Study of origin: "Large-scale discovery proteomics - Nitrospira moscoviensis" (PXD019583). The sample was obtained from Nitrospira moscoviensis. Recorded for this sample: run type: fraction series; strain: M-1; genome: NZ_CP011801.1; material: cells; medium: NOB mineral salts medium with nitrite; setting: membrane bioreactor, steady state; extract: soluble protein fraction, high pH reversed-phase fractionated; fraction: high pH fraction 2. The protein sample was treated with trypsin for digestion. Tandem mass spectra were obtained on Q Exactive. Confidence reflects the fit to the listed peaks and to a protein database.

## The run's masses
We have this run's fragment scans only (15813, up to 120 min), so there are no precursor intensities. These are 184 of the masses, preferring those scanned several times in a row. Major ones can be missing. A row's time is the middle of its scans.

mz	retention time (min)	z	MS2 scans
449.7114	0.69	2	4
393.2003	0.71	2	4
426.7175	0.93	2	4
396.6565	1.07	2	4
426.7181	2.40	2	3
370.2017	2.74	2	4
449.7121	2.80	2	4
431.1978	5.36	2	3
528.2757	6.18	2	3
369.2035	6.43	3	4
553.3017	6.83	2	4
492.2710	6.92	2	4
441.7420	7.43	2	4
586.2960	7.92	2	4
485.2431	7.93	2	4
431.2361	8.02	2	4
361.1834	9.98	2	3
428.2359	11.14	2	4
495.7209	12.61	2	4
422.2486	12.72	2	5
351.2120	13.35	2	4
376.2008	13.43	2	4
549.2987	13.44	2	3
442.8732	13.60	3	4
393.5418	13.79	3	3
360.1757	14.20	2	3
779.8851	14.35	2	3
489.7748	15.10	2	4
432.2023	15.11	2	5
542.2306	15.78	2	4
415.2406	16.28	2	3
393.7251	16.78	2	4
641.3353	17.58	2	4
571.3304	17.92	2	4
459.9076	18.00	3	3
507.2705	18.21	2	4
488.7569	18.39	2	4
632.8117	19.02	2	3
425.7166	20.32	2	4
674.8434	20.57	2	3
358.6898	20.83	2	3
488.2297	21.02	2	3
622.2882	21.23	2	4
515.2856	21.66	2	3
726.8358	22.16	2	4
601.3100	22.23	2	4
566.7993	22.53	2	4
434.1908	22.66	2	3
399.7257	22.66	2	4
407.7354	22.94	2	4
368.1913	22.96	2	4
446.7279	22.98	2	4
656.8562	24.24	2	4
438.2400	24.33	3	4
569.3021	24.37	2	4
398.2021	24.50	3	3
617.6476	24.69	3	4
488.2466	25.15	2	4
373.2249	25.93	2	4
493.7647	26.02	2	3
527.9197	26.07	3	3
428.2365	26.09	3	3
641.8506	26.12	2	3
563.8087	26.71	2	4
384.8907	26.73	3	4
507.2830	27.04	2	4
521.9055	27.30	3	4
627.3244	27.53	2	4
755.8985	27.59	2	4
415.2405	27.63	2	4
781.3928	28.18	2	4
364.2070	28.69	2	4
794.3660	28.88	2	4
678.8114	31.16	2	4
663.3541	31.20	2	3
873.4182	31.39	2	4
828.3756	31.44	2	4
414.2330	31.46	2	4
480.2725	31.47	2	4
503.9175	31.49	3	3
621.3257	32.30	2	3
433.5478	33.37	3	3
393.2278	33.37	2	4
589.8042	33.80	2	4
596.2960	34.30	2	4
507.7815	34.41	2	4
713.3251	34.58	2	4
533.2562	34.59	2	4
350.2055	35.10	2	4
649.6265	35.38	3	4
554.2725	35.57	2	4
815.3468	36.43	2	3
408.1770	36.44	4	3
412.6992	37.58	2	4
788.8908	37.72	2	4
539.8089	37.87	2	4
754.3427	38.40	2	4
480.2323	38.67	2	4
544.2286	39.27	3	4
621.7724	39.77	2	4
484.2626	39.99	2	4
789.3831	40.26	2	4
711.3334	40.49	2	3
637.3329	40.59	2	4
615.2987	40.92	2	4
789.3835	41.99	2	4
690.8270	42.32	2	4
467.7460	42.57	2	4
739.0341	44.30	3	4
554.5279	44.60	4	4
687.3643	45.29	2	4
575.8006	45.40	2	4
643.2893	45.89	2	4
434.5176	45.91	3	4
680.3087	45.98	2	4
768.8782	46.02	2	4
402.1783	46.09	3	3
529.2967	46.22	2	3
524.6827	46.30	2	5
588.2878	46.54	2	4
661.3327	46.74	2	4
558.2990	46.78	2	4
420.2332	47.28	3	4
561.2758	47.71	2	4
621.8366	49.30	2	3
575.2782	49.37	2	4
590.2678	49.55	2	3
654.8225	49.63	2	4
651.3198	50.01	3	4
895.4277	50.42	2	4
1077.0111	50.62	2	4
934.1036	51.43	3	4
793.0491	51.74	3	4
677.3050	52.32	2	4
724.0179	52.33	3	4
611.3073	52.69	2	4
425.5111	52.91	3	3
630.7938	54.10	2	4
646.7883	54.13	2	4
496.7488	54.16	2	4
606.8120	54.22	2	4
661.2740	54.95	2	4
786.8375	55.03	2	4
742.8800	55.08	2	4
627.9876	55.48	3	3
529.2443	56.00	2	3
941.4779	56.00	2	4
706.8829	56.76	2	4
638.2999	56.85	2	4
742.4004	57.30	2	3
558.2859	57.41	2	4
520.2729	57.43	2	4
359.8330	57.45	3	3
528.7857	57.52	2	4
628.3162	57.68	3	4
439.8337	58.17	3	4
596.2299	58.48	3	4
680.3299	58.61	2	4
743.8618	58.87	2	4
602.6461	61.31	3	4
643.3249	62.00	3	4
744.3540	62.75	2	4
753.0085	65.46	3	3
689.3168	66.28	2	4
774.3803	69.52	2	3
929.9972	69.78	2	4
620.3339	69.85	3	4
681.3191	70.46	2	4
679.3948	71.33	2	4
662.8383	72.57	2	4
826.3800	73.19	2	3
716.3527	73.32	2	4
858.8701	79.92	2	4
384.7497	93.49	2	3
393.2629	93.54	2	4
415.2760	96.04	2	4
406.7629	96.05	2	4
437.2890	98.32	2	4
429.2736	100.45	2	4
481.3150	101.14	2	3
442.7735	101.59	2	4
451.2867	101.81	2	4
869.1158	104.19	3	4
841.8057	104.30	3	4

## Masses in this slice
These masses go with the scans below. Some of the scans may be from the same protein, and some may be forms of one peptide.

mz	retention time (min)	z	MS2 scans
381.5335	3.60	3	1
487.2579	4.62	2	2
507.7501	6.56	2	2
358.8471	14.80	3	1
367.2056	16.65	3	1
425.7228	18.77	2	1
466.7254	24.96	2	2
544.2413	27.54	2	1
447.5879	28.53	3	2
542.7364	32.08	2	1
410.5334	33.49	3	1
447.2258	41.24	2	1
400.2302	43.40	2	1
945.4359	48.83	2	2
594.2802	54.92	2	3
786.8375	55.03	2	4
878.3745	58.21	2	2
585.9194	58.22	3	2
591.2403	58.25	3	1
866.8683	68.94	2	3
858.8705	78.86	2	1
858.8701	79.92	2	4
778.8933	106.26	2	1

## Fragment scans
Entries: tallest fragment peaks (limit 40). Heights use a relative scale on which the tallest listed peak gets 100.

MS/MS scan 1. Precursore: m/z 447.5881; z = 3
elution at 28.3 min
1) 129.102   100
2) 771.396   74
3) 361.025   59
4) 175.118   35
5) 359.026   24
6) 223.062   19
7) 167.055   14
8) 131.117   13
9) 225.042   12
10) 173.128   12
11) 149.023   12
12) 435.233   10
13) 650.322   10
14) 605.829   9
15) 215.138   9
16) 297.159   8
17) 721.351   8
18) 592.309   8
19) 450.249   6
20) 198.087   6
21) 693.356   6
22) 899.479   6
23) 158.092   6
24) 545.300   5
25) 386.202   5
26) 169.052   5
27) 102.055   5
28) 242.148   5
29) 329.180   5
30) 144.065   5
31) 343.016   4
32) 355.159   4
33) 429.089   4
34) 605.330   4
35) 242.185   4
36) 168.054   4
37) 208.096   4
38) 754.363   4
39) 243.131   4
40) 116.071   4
Peak identities: 102.06 (Imm-E), 158.09 (y1-NH3), 175.12 (y1), 242.15 (b2), 329.18 (b3), 355.16 (PEQ internal), 386.20 (y6²⁺), 450.25 (y7²⁺), 545.30 (y4), 605.33 (y10-H2O²⁺), 754.36 (y6-NH3), 771.40 (y6)
Assignment: IQSLKPEQIER (99%)
Source protein: Putative Nitrite oxidoreductase, alpha subunit (NITMOv2_4538, A0A0K2GJY5)

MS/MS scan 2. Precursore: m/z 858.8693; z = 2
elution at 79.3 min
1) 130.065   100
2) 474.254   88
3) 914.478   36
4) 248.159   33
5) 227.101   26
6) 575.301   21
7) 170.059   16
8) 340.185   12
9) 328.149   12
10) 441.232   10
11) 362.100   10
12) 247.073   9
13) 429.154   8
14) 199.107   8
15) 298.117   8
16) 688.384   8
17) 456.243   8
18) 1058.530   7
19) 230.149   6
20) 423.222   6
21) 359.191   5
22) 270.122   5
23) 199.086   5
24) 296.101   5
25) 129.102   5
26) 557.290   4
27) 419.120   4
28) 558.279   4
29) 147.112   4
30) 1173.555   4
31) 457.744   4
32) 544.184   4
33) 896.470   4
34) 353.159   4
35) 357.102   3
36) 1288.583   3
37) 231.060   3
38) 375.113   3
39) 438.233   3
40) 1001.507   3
Peak identities: 129.10 (y1-H2O), 147.11 (y1), 199.11 (TP internal), 227.10 (PE internal), 230.15 (y2-H2O), 231.06 (DD internal), 247.07 (MD internal), 248.16 (y2), 270.12 (a2), 298.12 (b2), 328.15 (TPE internal), 340.19 (PEL internal), 359.19 (y3-H2O), 362.10 (MDD internal), 375.11 (DDGS internal), 419.12 (MDDG internal), 429.15 (b3), 441.23 (PELT internal), 456.24 (y4-H2O), 457.74 (y8²⁺), 474.25 (y4), 544.18 (b4), 557.29 (y5-H2O), 558.28 (y5-NH3), 575.30 (y5), 688.38 (y6), 896.47 (y8-H2O), 914.48 (y8), 1001.51 (y9), 1058.53 (y10), 1173.56 (y11), 1288.58 (y12)
Assignment: (-17.03)-QWMDDGSPELTPETK (99%)
Source protein: Putative Nitrite oxidoreductase, alpha subunit (NITMOv2_4538, A0A0K2GJY5)

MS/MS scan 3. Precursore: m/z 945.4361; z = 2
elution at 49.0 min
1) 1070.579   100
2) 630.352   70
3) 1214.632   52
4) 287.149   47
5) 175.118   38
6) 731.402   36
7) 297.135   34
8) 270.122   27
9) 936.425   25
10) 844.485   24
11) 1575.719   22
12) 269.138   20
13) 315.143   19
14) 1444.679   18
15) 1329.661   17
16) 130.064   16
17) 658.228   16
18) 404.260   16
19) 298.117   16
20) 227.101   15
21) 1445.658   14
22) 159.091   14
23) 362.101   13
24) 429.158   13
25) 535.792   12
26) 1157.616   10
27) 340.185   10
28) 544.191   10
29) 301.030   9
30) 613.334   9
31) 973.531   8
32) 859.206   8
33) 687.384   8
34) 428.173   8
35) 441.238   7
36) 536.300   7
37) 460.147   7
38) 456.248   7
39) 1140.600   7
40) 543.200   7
Peak identities: 159.09 (Imm-W), 175.12 (y1), 227.10 (PE internal), 287.15 (a2), 297.14 (b2-H2O), 298.12 (b2-NH3), 315.14 (b2), 340.19 (PEL internal), 362.10 (MDD internal), 404.26 (y3), 428.17 (b3-H2O), 429.16 (b3-NH3), 535.79 (y9²⁺), 543.20 (b4-H2O), 544.19 (b4-NH3), 613.33 (y5-NH3), 630.35 (y5), 658.23 (b5-H2O), 731.40 (y6), 844.49 (y7), 936.43 (parent-H2O²⁺), 973.53 (y8), 1070.58 (y9), 1140.60 (y10-NH3), 1157.62 (y10), 1214.63 (y11), 1329.66 (y12), 1444.68 (y13), 1575.72 (y14)
Assignment: QWMDDGSPELTPETKR (99%)
Source protein: Putative Nitrite oxidoreductase, alpha subunit (NITMOv2_4538, A0A0K2GJY5)

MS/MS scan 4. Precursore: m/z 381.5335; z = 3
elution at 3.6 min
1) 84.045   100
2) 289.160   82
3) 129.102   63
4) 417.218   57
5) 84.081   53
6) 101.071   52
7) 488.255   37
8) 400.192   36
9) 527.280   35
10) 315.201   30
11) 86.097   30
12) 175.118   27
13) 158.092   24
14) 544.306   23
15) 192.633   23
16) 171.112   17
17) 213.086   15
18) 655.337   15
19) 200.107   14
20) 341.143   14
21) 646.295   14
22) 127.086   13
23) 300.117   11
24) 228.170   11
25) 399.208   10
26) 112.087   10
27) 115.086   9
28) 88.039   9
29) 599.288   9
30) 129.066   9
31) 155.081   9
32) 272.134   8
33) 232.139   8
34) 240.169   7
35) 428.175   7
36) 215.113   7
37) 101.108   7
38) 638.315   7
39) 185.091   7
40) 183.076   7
Peak identities: 84.05 (Imm-Q-NH3), 84.08 (Imm-K-NH3), 88.04 (Imm-D), 101.07 (Imm-Q), 101.11 (a1), 112.09 (Imm-R-NH3), 158.09 (y1-NH3), 175.12 (y1), 185.09 (SP internal), 213.09 (PD internal), 215.11 (y2-NH3), 228.17 (b2), 232.14 (y2), 272.13 (y3-NH3), 289.16 (y3), 300.12 (SPD internal), 315.20 (b3), 341.14 (PDQ internal), 399.21 (y4-H2O), 400.19 (y4-NH3), 417.22 (y4), 428.18 (SPDQ internal), 488.26 (y5), 527.28 (b5), 599.29 (y6-NH3), 638.32 (b6-NH3), 655.34 (b6)
Assignment: KVSPDQAQGGR (99%)
Source protein: Putative Nitrite oxidoreductase, alpha subunit (NITMOv2_4538, A0A0K2GJY5)

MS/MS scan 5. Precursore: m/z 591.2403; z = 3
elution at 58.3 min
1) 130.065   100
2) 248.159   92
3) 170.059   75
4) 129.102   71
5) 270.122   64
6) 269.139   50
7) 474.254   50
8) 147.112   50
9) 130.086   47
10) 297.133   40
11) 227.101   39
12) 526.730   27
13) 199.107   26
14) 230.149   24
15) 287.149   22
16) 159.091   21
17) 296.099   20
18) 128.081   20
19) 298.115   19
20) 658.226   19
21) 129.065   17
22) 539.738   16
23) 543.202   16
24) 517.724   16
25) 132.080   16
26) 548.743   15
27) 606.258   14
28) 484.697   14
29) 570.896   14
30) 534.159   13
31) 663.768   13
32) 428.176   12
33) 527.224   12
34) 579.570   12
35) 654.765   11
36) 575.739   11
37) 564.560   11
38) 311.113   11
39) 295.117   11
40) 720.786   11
Peak identities: 129.10 (y1-H2O), 130.09 (y1-NH3), 147.11 (y1), 159.09 (Imm-W), 230.15 (y2-H2O), 248.16 (y2), 287.15 (a2), 297.13 (b2-H2O), 298.12 (b2-NH3), 428.18 (b3-H2O), 474.25 (y4), 543.20 (b4-H2O), 606.26 (y11²⁺), 654.77 (y12-H2O²⁺), 663.77 (y12²⁺)
Assignment: QWMDDGSPELTPETK with a calcium ion in place of two protons (+37.947 Da) (unlocalised) (40%); anything else (60%)
Source protein: Putative Nitrite oxidoreductase, alpha subunit (NITMOv2_4538, A0A0K2GJY5), if the peptide is right

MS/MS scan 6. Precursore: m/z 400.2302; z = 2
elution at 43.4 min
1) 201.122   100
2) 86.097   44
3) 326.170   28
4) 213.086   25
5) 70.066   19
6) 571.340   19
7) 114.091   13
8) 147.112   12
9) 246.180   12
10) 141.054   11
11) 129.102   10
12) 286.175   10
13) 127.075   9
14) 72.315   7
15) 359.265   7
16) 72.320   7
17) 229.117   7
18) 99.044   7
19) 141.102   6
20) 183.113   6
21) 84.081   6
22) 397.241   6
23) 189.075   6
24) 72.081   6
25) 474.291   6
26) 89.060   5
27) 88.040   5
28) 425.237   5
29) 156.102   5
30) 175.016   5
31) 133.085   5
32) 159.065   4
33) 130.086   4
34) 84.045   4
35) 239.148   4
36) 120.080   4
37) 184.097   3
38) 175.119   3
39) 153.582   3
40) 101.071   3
Peak identities: 70.07 (Imm-P), 72.08 (Imm-V), 84.08 (Imm-K-NH3), 86.10 (Imm-L/I), 88.04 (a1), 129.10 (y1-H2O), 130.09 (y1-NH3), 147.11 (y1), 201.12 (a2), 213.09 (PD internal), 229.12 (b2), 246.18 (y2), 286.18 (y5²⁺), 326.17 (b3), 359.27 (y3), 425.24 (PDIV internal), 474.29 (y4), 571.34 (y5)
Assignment: DLPDIVK (99%)
Source protein: Hydrogenase transcriptional regulatory protein (hoxA, A0A088N9I8)

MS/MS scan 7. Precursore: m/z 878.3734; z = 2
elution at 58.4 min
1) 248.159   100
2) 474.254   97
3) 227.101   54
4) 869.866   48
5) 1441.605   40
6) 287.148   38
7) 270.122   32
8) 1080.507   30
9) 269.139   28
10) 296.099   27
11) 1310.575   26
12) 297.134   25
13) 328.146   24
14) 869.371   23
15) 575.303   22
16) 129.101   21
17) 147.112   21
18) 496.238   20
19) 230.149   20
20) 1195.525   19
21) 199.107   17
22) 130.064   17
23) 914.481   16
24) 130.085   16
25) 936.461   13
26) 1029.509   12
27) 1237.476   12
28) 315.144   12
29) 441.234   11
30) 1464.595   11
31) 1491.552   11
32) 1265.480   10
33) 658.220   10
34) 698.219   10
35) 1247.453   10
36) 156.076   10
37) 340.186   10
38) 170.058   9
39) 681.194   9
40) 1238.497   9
Relative to scan 2, the neutral mass is about 39.01 Da heavier. Recurring here: that scan's y1, y2, y4, y5 and y8.
Peak identities: 129.10 (y1-H2O), 130.09 (y1-NH3), 147.11 (y1), 199.11 (TP internal), 227.10 (PE internal), 230.15 (y2-H2O), 248.16 (y2), 287.15 (a2), 297.13 (b2-H2O), 315.14 (b2), 328.15 (TPE internal), 340.19 (PEL internal), 441.23 (PELT internal), 474.25 (y4), 575.30 (y5), 681.19 (b5-NH3), 698.22 (b5), 869.37 (parent-H2O²⁺), 869.87 (parent-NH3²⁺), 914.48 (y8), 1265.48 (b11-NH3), 1310.58 (y12), 1441.61 (y13), 1491.55 (b13-NH3)
Assignment: QWMDDGSPELTPETK, carrying a sodium ion in place of a proton (+21.982 Da) at an undetermined site (90%)
Source protein: Putative Nitrite oxidoreductase, alpha subunit (NITMOv2_4538, A0A0K2GJY5)

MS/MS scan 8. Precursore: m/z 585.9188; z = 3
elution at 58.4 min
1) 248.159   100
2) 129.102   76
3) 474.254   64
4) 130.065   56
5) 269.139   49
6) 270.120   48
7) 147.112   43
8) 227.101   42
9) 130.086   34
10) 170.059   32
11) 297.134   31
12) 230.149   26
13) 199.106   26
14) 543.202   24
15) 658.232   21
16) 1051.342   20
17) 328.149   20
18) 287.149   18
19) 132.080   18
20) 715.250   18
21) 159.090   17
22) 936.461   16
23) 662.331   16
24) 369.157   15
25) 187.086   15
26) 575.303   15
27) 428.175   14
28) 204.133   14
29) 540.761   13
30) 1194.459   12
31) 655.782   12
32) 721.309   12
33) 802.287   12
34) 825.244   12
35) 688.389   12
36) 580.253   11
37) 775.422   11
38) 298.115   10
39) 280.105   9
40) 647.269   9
The same neutral mass as scan 7, in a different charge state and at about the same time. A modification may sit on another residue here, which would move the fragments between the two sites. Recurring here: that scan's y1, y2, y4 and y5.
Peak identities: 129.10 (y1-H2O), 130.09 (y1-NH3), 147.11 (y1), 159.09 (Imm-W), 199.11 (TP internal), 227.10 (PE internal), 230.15 (y2-H2O), 248.16 (y2), 287.15 (a2), 297.13 (b2-H2O), 298.12 (b2-NH3), 328.15 (TPE internal), 428.18 (b3-H2O), 474.25 (y4), 540.76 (y10²⁺), 543.20 (b4-H2O), 575.30 (y5), 647.27 (y12-NH3²⁺), 655.78 (y12²⁺), 658.23 (b5-H2O), 688.39 (y6), 715.25 (b6-H2O), 721.31 (y13²⁺), 802.29 (b7-H2O), 936.46 (y8), 1051.34 (b9-NH3)
Assignment: QWMDDGSPELTPETK with a sodium ion in place of a proton (+21.982 Da) (unlocalised) (90%)
Source protein: Putative Nitrite oxidoreductase, alpha subunit (NITMOv2_4538, A0A0K2GJY5)

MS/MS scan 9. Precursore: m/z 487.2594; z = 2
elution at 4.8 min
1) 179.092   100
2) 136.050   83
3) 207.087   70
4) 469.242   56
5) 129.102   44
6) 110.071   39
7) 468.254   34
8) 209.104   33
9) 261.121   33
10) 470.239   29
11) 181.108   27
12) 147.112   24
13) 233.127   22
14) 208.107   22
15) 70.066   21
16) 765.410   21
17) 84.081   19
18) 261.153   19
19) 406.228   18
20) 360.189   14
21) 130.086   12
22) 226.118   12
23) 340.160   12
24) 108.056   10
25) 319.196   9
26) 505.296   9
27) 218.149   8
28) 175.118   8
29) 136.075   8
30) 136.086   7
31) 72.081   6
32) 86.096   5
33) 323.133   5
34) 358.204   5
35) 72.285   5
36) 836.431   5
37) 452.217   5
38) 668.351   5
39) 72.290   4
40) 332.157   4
Peak identities: 70.07 (Imm-P), 72.08 (Imm-V), 84.08 (Imm-K-NH3), 110.07 (Imm-H), 129.10 (y1-H2O), 130.09 (y1-NH3), 136.08 (Imm-Y), 147.11 (y1), 181.11 (a2), 209.10 (b2), 218.15 (y2), 319.20 (y3), 332.16 (APY internal), 360.19 (PYV internal), 406.23 (y4), 505.30 (y5), 765.41 (y7)
Assignment: HAPYVSTAK (90%)
Source protein: Putative Nitrite oxidoreductase, alpha subunit (NITMOv2_4538, A0A0K2GJY5)

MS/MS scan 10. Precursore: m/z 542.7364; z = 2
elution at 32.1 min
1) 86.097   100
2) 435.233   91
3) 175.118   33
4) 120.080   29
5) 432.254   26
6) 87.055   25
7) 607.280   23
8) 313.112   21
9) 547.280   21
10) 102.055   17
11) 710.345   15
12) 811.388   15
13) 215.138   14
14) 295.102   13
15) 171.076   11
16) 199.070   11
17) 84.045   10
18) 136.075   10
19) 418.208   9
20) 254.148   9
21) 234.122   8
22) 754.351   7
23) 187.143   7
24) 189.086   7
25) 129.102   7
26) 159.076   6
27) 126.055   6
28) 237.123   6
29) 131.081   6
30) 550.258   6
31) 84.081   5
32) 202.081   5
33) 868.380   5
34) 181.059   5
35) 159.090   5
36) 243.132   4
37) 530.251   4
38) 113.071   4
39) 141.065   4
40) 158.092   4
Peak identities: 84.05 (Imm-E-H2O), 87.06 (Imm-N), 102.06 (a1), 120.08 (Imm-F), 136.08 (Imm-Y), 158.09 (y1-NH3), 175.12 (y1), 189.09 (a2), 199.07 (b2-H2O), 202.08 (SN internal), 313.11 (b3-H2O), 418.21 (y3-NH3), 435.23 (y3), 550.26 (y4), 607.28 (y5), 754.35 (y6)
Assignment: ESNFGDPYR (99%)
Source protein: Putative Nitrite oxidoreductase, alpha subunit (NITMOv2_4538, A0A0K2GJY5)

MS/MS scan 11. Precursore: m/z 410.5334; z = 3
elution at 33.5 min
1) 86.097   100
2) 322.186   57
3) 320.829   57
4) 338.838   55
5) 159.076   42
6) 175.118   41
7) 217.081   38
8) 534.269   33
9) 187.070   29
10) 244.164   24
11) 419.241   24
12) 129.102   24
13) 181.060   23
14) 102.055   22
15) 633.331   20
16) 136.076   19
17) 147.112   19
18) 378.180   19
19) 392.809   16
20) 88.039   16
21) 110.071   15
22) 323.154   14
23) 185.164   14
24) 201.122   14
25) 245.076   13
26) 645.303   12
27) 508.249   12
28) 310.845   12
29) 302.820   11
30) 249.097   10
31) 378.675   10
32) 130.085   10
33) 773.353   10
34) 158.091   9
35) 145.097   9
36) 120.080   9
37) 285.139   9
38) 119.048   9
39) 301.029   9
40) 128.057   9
Peak identities: 86.10 (Imm-L/I), 88.04 (a1), 102.06 (Imm-E), 110.07 (Imm-H), 120.08 (Imm-F), 158.09 (y1-NH3), 159.08 (AD-CO internal), 175.12 (y1), 187.07 (AD internal), 217.08 (a2), 245.08 (b2), 322.19 (y2), 323.15 (y5²⁺), 378.18 (y6-H2O²⁺), 378.68 (y6-NH3²⁺), 508.25 (y4), 645.30 (y5)
Assignment: DEVIQHADFR (99%)
Source protein: Quinolinate synthase (nadA, A0A0K2G935)

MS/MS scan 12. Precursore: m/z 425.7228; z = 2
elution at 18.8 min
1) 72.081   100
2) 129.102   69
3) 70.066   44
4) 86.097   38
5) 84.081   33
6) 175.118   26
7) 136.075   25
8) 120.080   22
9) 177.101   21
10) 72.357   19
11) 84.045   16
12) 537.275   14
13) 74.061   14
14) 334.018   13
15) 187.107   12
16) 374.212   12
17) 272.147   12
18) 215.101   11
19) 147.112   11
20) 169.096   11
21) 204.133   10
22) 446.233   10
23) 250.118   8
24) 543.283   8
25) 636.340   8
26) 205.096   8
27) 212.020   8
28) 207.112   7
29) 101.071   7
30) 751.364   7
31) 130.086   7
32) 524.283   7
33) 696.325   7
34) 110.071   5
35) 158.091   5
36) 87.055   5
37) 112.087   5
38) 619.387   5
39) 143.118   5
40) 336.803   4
Peak identities: 72.08 (Imm-V), 84.05 (Imm-Q-NH3), 101.07 (Imm-Q), 112.09 (Imm-R-NH3), 136.08 (Imm-Y), 158.09 (y1-NH3), 175.12 (y1), 187.11 (a2), 215.10 (b2), 374.21 (y3), 537.28 (y4), 636.34 (y5), 751.36 (y6)
Assignment: VDVYAQR (99%)
Source protein: Putative Nitrite oxidoreductase, alpha subunit (NITMOv2_4538, A0A0K2GJY5)

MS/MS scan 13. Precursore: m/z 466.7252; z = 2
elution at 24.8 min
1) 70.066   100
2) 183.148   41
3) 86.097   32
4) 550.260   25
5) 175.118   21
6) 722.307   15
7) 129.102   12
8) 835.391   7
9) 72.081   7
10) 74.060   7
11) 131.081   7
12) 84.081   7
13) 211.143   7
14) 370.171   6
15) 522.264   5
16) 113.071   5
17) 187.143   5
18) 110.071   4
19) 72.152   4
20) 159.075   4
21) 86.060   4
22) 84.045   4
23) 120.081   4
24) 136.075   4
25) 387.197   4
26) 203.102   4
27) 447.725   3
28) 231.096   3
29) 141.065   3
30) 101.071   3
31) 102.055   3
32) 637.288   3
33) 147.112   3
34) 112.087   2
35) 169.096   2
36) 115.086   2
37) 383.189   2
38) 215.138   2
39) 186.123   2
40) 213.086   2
Peak identities: 70.07 (Imm-P), 86.10 (Imm-L/I), 112.09 (Imm-R-NH3), 136.08 (Imm-Y), 175.12 (y1), 183.15 (a2), 211.14 (b2), 213.09 (PD internal), 370.17 (y3-NH3), 383.19 (b4), 387.20 (y3), 550.26 (y4), 722.31 (y6), 835.39 (y7)
Assignment: PLGDYPDR (98%)
Source protein: Putative Nitrite oxidoreductase, alpha subunit (NITMOv2_4538, A0A0K2GJY5)

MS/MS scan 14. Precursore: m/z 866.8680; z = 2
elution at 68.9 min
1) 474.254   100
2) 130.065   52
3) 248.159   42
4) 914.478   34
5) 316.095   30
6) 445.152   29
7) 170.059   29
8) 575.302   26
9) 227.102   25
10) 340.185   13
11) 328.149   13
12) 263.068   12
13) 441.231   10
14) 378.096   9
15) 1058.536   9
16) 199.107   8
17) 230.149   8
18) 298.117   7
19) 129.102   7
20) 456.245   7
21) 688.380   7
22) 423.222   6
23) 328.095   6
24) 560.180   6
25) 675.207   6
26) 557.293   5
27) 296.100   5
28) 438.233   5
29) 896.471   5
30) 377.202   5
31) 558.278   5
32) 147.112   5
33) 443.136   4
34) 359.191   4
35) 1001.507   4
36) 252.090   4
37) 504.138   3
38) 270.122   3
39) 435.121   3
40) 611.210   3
Compared with scan 2, the neutral mass is about 16.00 Da heavier. The peaks in common include scan 2's y1, y2, y4, y5, y6, y8, y9 and y10. Moved by the same mass: that scan's b3 to 445.15, b4 to 560.18.
Peak identities: 129.10 (y1-H2O), 147.11 (y1), 199.11 (TP internal), 227.10 (PE internal), 230.15 (y2-H2O), 248.16 (y2), 263.07 (M(+15.99)D internal), 270.12 (a2), 298.12 (b2), 328.15 (TPE internal), 340.19 (PEL internal), 359.19 (y3-H2O), 377.20 (y3), 378.10 (M(+15.99)DD internal), 441.23 (PELT internal), 445.15 (b3), 456.25 (y4-H2O), 474.25 (y4), 557.29 (y5-H2O), 558.28 (y5-NH3), 560.18 (b4), 575.30 (y5), 611.21 (b5-CH4SO), 675.21 (b5), 688.38 (y6), 896.47 (y8-H2O), 914.48 (y8), 1001.51 (y9), 1058.54 (y10)
Assignment: (-17.03)-QWM(+15.99)DDGSPELTPETK (99%)
Source protein: Putative Nitrite oxidoreductase, alpha subunit (NITMOv2_4538, A0A0K2GJY5)

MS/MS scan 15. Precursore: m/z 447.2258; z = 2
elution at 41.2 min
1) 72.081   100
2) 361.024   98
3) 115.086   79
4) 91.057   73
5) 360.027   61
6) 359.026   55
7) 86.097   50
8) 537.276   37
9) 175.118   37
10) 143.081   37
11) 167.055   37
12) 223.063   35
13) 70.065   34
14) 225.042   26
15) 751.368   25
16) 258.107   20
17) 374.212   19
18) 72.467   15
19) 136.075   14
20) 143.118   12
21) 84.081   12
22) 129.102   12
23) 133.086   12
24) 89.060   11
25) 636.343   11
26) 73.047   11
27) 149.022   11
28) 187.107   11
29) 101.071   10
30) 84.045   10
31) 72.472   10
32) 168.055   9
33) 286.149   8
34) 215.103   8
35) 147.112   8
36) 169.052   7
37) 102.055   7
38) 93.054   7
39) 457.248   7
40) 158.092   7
Against scan 12, the neutral mass is about 43.01 Da heavier. The peaks in common include scan 12's y1, y3, y4, y5 and y6. Moved by the same mass: that scan's b2 to 258.11.
Peak identities: 72.08 (Imm-V), 84.05 (Imm-Q-NH3), 101.07 (Imm-Q), 115.09 (a1), 136.08 (Imm-Y), 143.08 (b1), 158.09 (y1-NH3), 175.12 (y1), 258.11 (b2), 286.15 (y2-NH3), 374.21 (y3), 537.28 (y4), 636.34 (y5), 751.37 (y6)
Assignment: (+43.01)-VDVYAQR (90%)
Source protein: Putative Nitrite oxidoreductase, alpha subunit (NITMOv2_4538, A0A0K2GJY5)

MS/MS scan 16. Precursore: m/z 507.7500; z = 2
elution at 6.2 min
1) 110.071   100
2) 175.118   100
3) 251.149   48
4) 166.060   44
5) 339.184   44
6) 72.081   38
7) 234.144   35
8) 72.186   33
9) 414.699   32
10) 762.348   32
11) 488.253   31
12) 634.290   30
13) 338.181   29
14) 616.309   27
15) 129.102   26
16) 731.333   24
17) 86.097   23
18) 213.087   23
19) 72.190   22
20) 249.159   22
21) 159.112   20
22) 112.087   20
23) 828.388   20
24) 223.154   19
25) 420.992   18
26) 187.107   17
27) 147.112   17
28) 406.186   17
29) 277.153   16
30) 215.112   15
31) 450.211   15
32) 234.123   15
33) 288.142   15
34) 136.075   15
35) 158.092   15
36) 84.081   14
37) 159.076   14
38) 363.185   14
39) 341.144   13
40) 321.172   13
Compared with scan 4, this peptide measures about 128.09 Da lighter. Recurring here: scan 4's y1 and y5. Shifted by that mass: that scan's b3 to 187.11 (b2 here).
Peak identities: 72.08 (Imm-V), 112.09 (Imm-R-NH3), 158.09 (y1-NH3), 159.11 (a2), 175.12 (y1), 187.11 (b2), 215.11 (y2-NH3), 341.14 (PDQ internal), 406.19 (y8-NH3²⁺), 414.70 (y8²⁺), 488.25 (y5), 616.31 (y6), 731.33 (y7), 828.39 (y8)
Assignment: VSPDQAQGGR (99%)
Source protein: Putative Nitrite oxidoreductase, alpha subunit (NITMOv2_4538, A0A0K2GJY5)

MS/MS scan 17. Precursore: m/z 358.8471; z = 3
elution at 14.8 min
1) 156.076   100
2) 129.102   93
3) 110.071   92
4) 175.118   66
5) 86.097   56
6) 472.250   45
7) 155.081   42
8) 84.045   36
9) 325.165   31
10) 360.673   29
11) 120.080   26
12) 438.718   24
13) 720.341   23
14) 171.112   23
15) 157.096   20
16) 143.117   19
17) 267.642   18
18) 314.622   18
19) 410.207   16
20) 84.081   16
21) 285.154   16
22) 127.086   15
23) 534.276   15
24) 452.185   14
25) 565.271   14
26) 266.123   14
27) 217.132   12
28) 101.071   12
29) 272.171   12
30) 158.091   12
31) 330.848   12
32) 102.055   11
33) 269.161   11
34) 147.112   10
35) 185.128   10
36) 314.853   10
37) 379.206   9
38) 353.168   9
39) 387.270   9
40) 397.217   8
Peak identities: 84.05 (Imm-E-H2O), 86.10 (Imm-L/I), 101.07 (Imm-Q), 102.06 (Imm-E), 110.07 (Imm-H), 127.09 (PG-CO internal), 129.10 (GV-CO internal), 155.08 (PG internal), 156.08 (y1), 157.10 (GV internal), 171.11 (a2), 266.12 (HQ internal), 267.64 (y4²⁺), 269.16 (y2), 325.17 (y9³⁺), 353.17 (parent-NH3³⁺), 360.67 (y6²⁺), 379.21 (y3-H2O), 397.22 (y3), 410.21 (y7²⁺), 438.72 (y8²⁺), 452.19 (GEHQ internal), 534.28 (y4), 720.34 (y6)
Assignment: TPGVGEHQLH (99%)
Source protein: Putative Nitrite oxidoreductase, alpha subunit (NITMOv2_4538, A0A0K2GJY5)

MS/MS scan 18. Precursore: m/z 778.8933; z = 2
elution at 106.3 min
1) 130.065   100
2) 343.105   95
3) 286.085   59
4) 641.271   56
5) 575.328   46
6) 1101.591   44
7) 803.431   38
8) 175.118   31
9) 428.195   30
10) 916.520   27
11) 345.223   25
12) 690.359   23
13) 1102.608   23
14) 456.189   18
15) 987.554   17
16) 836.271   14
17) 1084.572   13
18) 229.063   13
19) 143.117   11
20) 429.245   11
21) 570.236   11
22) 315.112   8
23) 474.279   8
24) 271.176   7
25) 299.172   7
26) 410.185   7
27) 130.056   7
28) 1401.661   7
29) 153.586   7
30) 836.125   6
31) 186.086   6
Peak identities: 175.12 (y1), 186.09 (NA internal), 229.06 (b2), 271.18 (y2-NH3), 286.09 (b3), 299.17 (INA internal), 315.11 (a4), 343.11 (b4), 428.20 (a5), 456.19 (b5), 474.28 (y3), 570.24 (b6), 575.33 (y4), 641.27 (b7), 690.36 (y5), 803.43 (y6), 916.52 (y7), 987.55 (y8), 1084.57 (y9-NH3), 1101.59 (y9)
Assignment: MN(-17.03)GGINALLDTWIR (70%); anything else (30%)
Source protein: Putative Nitrite oxidoreductase, alpha subunit (NITMOv2_4538, A0A0K2GJY5), if the peptide is right

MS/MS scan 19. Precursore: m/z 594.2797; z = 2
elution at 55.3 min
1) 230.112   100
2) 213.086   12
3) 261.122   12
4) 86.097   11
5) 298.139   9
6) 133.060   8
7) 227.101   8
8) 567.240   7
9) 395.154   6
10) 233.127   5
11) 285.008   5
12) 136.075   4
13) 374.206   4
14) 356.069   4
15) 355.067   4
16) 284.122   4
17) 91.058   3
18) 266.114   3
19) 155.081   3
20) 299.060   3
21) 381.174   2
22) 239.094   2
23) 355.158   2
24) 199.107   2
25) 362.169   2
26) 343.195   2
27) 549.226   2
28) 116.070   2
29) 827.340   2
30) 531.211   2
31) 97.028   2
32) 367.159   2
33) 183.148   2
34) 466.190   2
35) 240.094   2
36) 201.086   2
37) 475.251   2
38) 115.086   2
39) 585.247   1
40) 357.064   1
Peak identities: 86.10 (Imm-L/I), 133.06 (y1), 136.08 (Imm-Y), 155.08 (GP internal), 199.11 (TP internal), 201.09 (EA internal), 213.09 (y2-NH3), 227.10 (PE internal), 230.11 (y2), 233.13 (PY-CO internal), 261.12 (PY internal), 266.11 (b3-H2O), 284.12 (b3), 298.14 (PEA internal), 343.20 (y3), 355.16 (GPEA internal), 362.17 (TPY internal), 374.21 (PYL internal), 395.15 (b4-H2O), 466.19 (b5-H2O), 475.25 (TPYL internal), 567.24 (b6-H2O), 585.25 (b6)
Assignment: EGPEATPYLPN (99%)
Source protein: Putative Nitrite oxidoreductase, alpha subunit (NITMOv2_4538, A0A0K2GJY5)

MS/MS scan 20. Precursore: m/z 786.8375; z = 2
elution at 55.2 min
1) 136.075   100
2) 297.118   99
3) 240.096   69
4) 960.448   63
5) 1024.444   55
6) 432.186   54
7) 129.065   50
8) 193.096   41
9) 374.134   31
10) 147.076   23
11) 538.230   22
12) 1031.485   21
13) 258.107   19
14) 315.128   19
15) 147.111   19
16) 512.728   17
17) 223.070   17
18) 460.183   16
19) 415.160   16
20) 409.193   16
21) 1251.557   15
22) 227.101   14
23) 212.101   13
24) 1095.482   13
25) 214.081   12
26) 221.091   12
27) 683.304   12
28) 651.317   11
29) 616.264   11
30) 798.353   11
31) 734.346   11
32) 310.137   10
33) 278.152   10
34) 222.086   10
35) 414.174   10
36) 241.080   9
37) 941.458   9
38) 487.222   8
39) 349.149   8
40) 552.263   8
Peak identities: 136.08 (Imm-Y), 147.11 (y1), 193.10 (GY-CO internal), 221.09 (GY internal), 227.10 (PE internal), 240.10 (b2-H2O), 241.08 (b2-NH3), 258.11 (b2), 278.15 (y2), 297.12 (b3-H2O), 315.13 (b3), 349.15 (QGY internal), 374.13 (PEM(+15.99) internal), 409.19 (y3), 460.18 (b4-H2O), 487.22 (PEM(+15.99)I internal), 512.73 (y8²⁺), 538.23 (y4), 616.26 (PEM(+15.99)IE internal), 651.32 (y5), 798.35 (y6), 960.45 (y8-CH4SO), 1024.44 (y8), 1031.49 (y9-CH4SO), 1095.48 (y9)
Assignment: EQGYAPEM(+15.99)IEMMK (99%)
Source protein: Putative Nitrite oxidoreductase, alpha subunit (NITMOv2_4538, A0A0K2GJY5)

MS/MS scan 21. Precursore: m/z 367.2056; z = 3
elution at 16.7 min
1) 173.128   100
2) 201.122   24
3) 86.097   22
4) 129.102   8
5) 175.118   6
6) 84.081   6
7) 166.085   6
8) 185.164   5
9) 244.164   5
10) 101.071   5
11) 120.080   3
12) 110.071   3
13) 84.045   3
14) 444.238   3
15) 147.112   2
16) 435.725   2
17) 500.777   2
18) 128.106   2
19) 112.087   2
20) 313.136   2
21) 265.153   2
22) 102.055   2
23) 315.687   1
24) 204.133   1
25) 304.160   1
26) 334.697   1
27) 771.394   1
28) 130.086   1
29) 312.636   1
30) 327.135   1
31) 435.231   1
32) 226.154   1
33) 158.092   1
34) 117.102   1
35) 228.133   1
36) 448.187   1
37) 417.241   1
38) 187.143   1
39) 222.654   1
Relative to scan 1, this peptide measures about 241.15 Da lighter. Shared peaks include that scan's y1 and y6. Shifted by that mass: that scan's y4 to 304.16 (y2 here).
Peak identities: 84.05 (Imm-E-H2O), 84.08 (Imm-K-NH3), 86.10 (Imm-L/I), 101.07 (Imm-Q), 102.06 (Imm-E), 112.09 (Imm-R-NH3), 158.09 (y1-NH3), 173.13 (a2), 175.12 (y1), 201.12 (b2), 226.15 (KP internal), 304.16 (y2), 417.24 (y3), 771.39 (y6)
Assignment: SLKPEQIER (95%)
Source protein: Putative Nitrite oxidoreductase, alpha subunit (NITMOv2_4538, A0A0K2GJY5)

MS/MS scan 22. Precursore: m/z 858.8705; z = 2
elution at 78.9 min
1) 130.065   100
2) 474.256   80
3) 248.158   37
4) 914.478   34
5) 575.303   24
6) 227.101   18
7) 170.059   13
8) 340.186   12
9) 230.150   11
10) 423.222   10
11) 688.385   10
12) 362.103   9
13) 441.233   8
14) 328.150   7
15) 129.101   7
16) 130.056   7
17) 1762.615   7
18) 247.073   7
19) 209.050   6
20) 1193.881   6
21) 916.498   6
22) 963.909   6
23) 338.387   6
Same precursor as scan 2 and at about the same time. The peaks in common include that scan's y2, y4, y5, y6 and y8.
Peak identities: 129.10 (y1-H2O), 227.10 (PE internal), 230.15 (y2-H2O), 247.07 (MD internal), 248.16 (y2), 328.15 (TPE internal), 340.19 (PEL internal), 362.10 (MDD internal), 441.23 (PELT internal), 474.26 (y4), 575.30 (y5), 688.39 (y6), 914.48 (y8)
Assignment: (-17.03)-QWMDDGSPELTPETK (90%)
Source protein: Putative Nitrite oxidoreductase, alpha subunit (NITMOv2_4538, A0A0K2GJY5)

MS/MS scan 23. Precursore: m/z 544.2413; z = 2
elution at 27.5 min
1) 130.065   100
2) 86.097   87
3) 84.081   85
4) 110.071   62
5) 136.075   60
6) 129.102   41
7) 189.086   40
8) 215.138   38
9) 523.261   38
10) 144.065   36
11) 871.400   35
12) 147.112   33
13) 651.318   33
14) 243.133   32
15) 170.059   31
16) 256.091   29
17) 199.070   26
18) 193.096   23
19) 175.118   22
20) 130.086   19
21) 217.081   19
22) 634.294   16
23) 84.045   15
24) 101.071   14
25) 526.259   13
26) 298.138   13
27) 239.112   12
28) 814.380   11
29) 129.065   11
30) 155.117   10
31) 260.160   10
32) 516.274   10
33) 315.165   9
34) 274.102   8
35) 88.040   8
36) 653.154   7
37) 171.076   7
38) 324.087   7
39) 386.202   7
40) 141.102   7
Peak identities: 84.05 (Imm-Q-NH3), 88.04 (a1), 101.07 (Imm-Q), 136.08 (Imm-Y), 175.12 (y1), 189.09 (a2), 199.07 (b2-H2O), 217.08 (b2), 256.09 (b3-H2O), 274.10 (b3), 523.26 (y4), 634.29 (y5-NH3), 651.32 (y5), 814.38 (y6), 871.40 (y7)
Assignment: DTGYQSNFR (99%)
Source protein: Putative Nitrite oxidoreductase, alpha subunit (NITMOv2_4538, A0A0K2GJY5)

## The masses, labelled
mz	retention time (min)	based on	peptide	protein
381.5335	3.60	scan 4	KVSPDQAQGGR	Putative Nitrite oxidoreductase, alpha subunit (A0A0K2GJY5)
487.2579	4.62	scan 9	HAPYVSTAK	Putative Nitrite oxidoreductase, alpha subunit (A0A0K2GJY5)
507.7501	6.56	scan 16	VSPDQAQGGR	Putative Nitrite oxidoreductase, alpha subunit (A0A0K2GJY5)
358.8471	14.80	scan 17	TPGVGEHQLH	Putative Nitrite oxidoreductase, alpha subunit (A0A0K2GJY5)
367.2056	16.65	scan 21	SLKPEQIER	Putative Nitrite oxidoreductase, alpha subunit (A0A0K2GJY5)
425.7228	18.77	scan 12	VDVYAQR	Putative Nitrite oxidoreductase, alpha subunit (A0A0K2GJY5)
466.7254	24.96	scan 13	PLGDYPDR	Putative Nitrite oxidoreductase, alpha subunit (A0A0K2GJY5)
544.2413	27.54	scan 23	DTGYQSNFR	Putative Nitrite oxidoreductase, alpha subunit (A0A0K2GJY5)
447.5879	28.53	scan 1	IQSLKPEQIER	Putative Nitrite oxidoreductase, alpha subunit (A0A0K2GJY5)
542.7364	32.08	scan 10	ESNFGDPYR	Putative Nitrite oxidoreductase, alpha subunit (A0A0K2GJY5)
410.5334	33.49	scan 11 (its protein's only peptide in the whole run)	DEVIQHADFR	nadA (rests on one peptide)
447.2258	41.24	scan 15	(+43.01)-VDVYAQR	Putative Nitrite oxidoreductase, alpha subunit (A0A0K2GJY5)
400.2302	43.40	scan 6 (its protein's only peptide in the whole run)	DLPDIVK	hoxA (rests on one peptide)
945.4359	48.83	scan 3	QWMDDGSPELTPETKR	Putative Nitrite oxidoreductase, alpha subunit (A0A0K2GJY5)
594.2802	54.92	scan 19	EGPEATPYLPN	Putative Nitrite oxidoreductase, alpha subunit (A0A0K2GJY5)
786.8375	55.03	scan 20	EQGYAPEM(+15.99)IEMMK	Putative Nitrite oxidoreductase, alpha subunit (A0A0K2GJY5)
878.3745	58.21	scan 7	QWMDDGSPELTPETK and a sodium ion in place of a proton (+21.982 Da), position not fixed by the fragments	Putative Nitrite oxidoreductase, alpha subunit (A0A0K2GJY5)
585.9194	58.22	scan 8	QWMDDGSPELTPETK and a sodium ion in place of a proton (+21.982 Da), position not fixed by the fragments	Putative Nitrite oxidoreductase, alpha subunit (A0A0K2GJY5)
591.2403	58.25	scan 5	QWMDDGSPELTPETK, carrying a calcium ion in place of two protons (+37.947 Da) at an undetermined site (only a guess)	Putative Nitrite oxidoreductase, alpha subunit (A0A0K2GJY5), if the peptide is right
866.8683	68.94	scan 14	(-17.03)-QWM(+15.99)DDGSPELTPETK	Putative Nitrite oxidoreductase, alpha subunit (A0A0K2GJY5)
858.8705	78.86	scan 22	(-17.03)-QWMDDGSPELTPETK	Putative Nitrite oxidoreductase, alpha subunit (A0A0K2GJY5)
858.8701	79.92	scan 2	(-17.03)-QWMDDGSPELTPETK	Putative Nitrite oxidoreductase, alpha subunit (A0A0K2GJY5)
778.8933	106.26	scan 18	MN(-17.03)GGINALLDTWIR (uncertain)	Putative Nitrite oxidoreductase, alpha subunit (A0A0K2GJY5), if the peptide is right

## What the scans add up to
- Scans 1, 2, 3, 4, 7, 8, 9, 10, 12, 13, 14, 15, 16, 17, 19, 20, 21, 22 and 23: 14 peptides of Putative Nitrite oxidoreductase, alpha subunit (NITMOv2_4538, A0A0K2GJY5). These scans cover residues 40-47, 142-157, 203-215, 256-266, 418-428, 766-772, 845-855, 932-940, 945-954, 1016-1024 and 1041-1049 of its 1145 residues. Scans 5 and 18 may belong here too.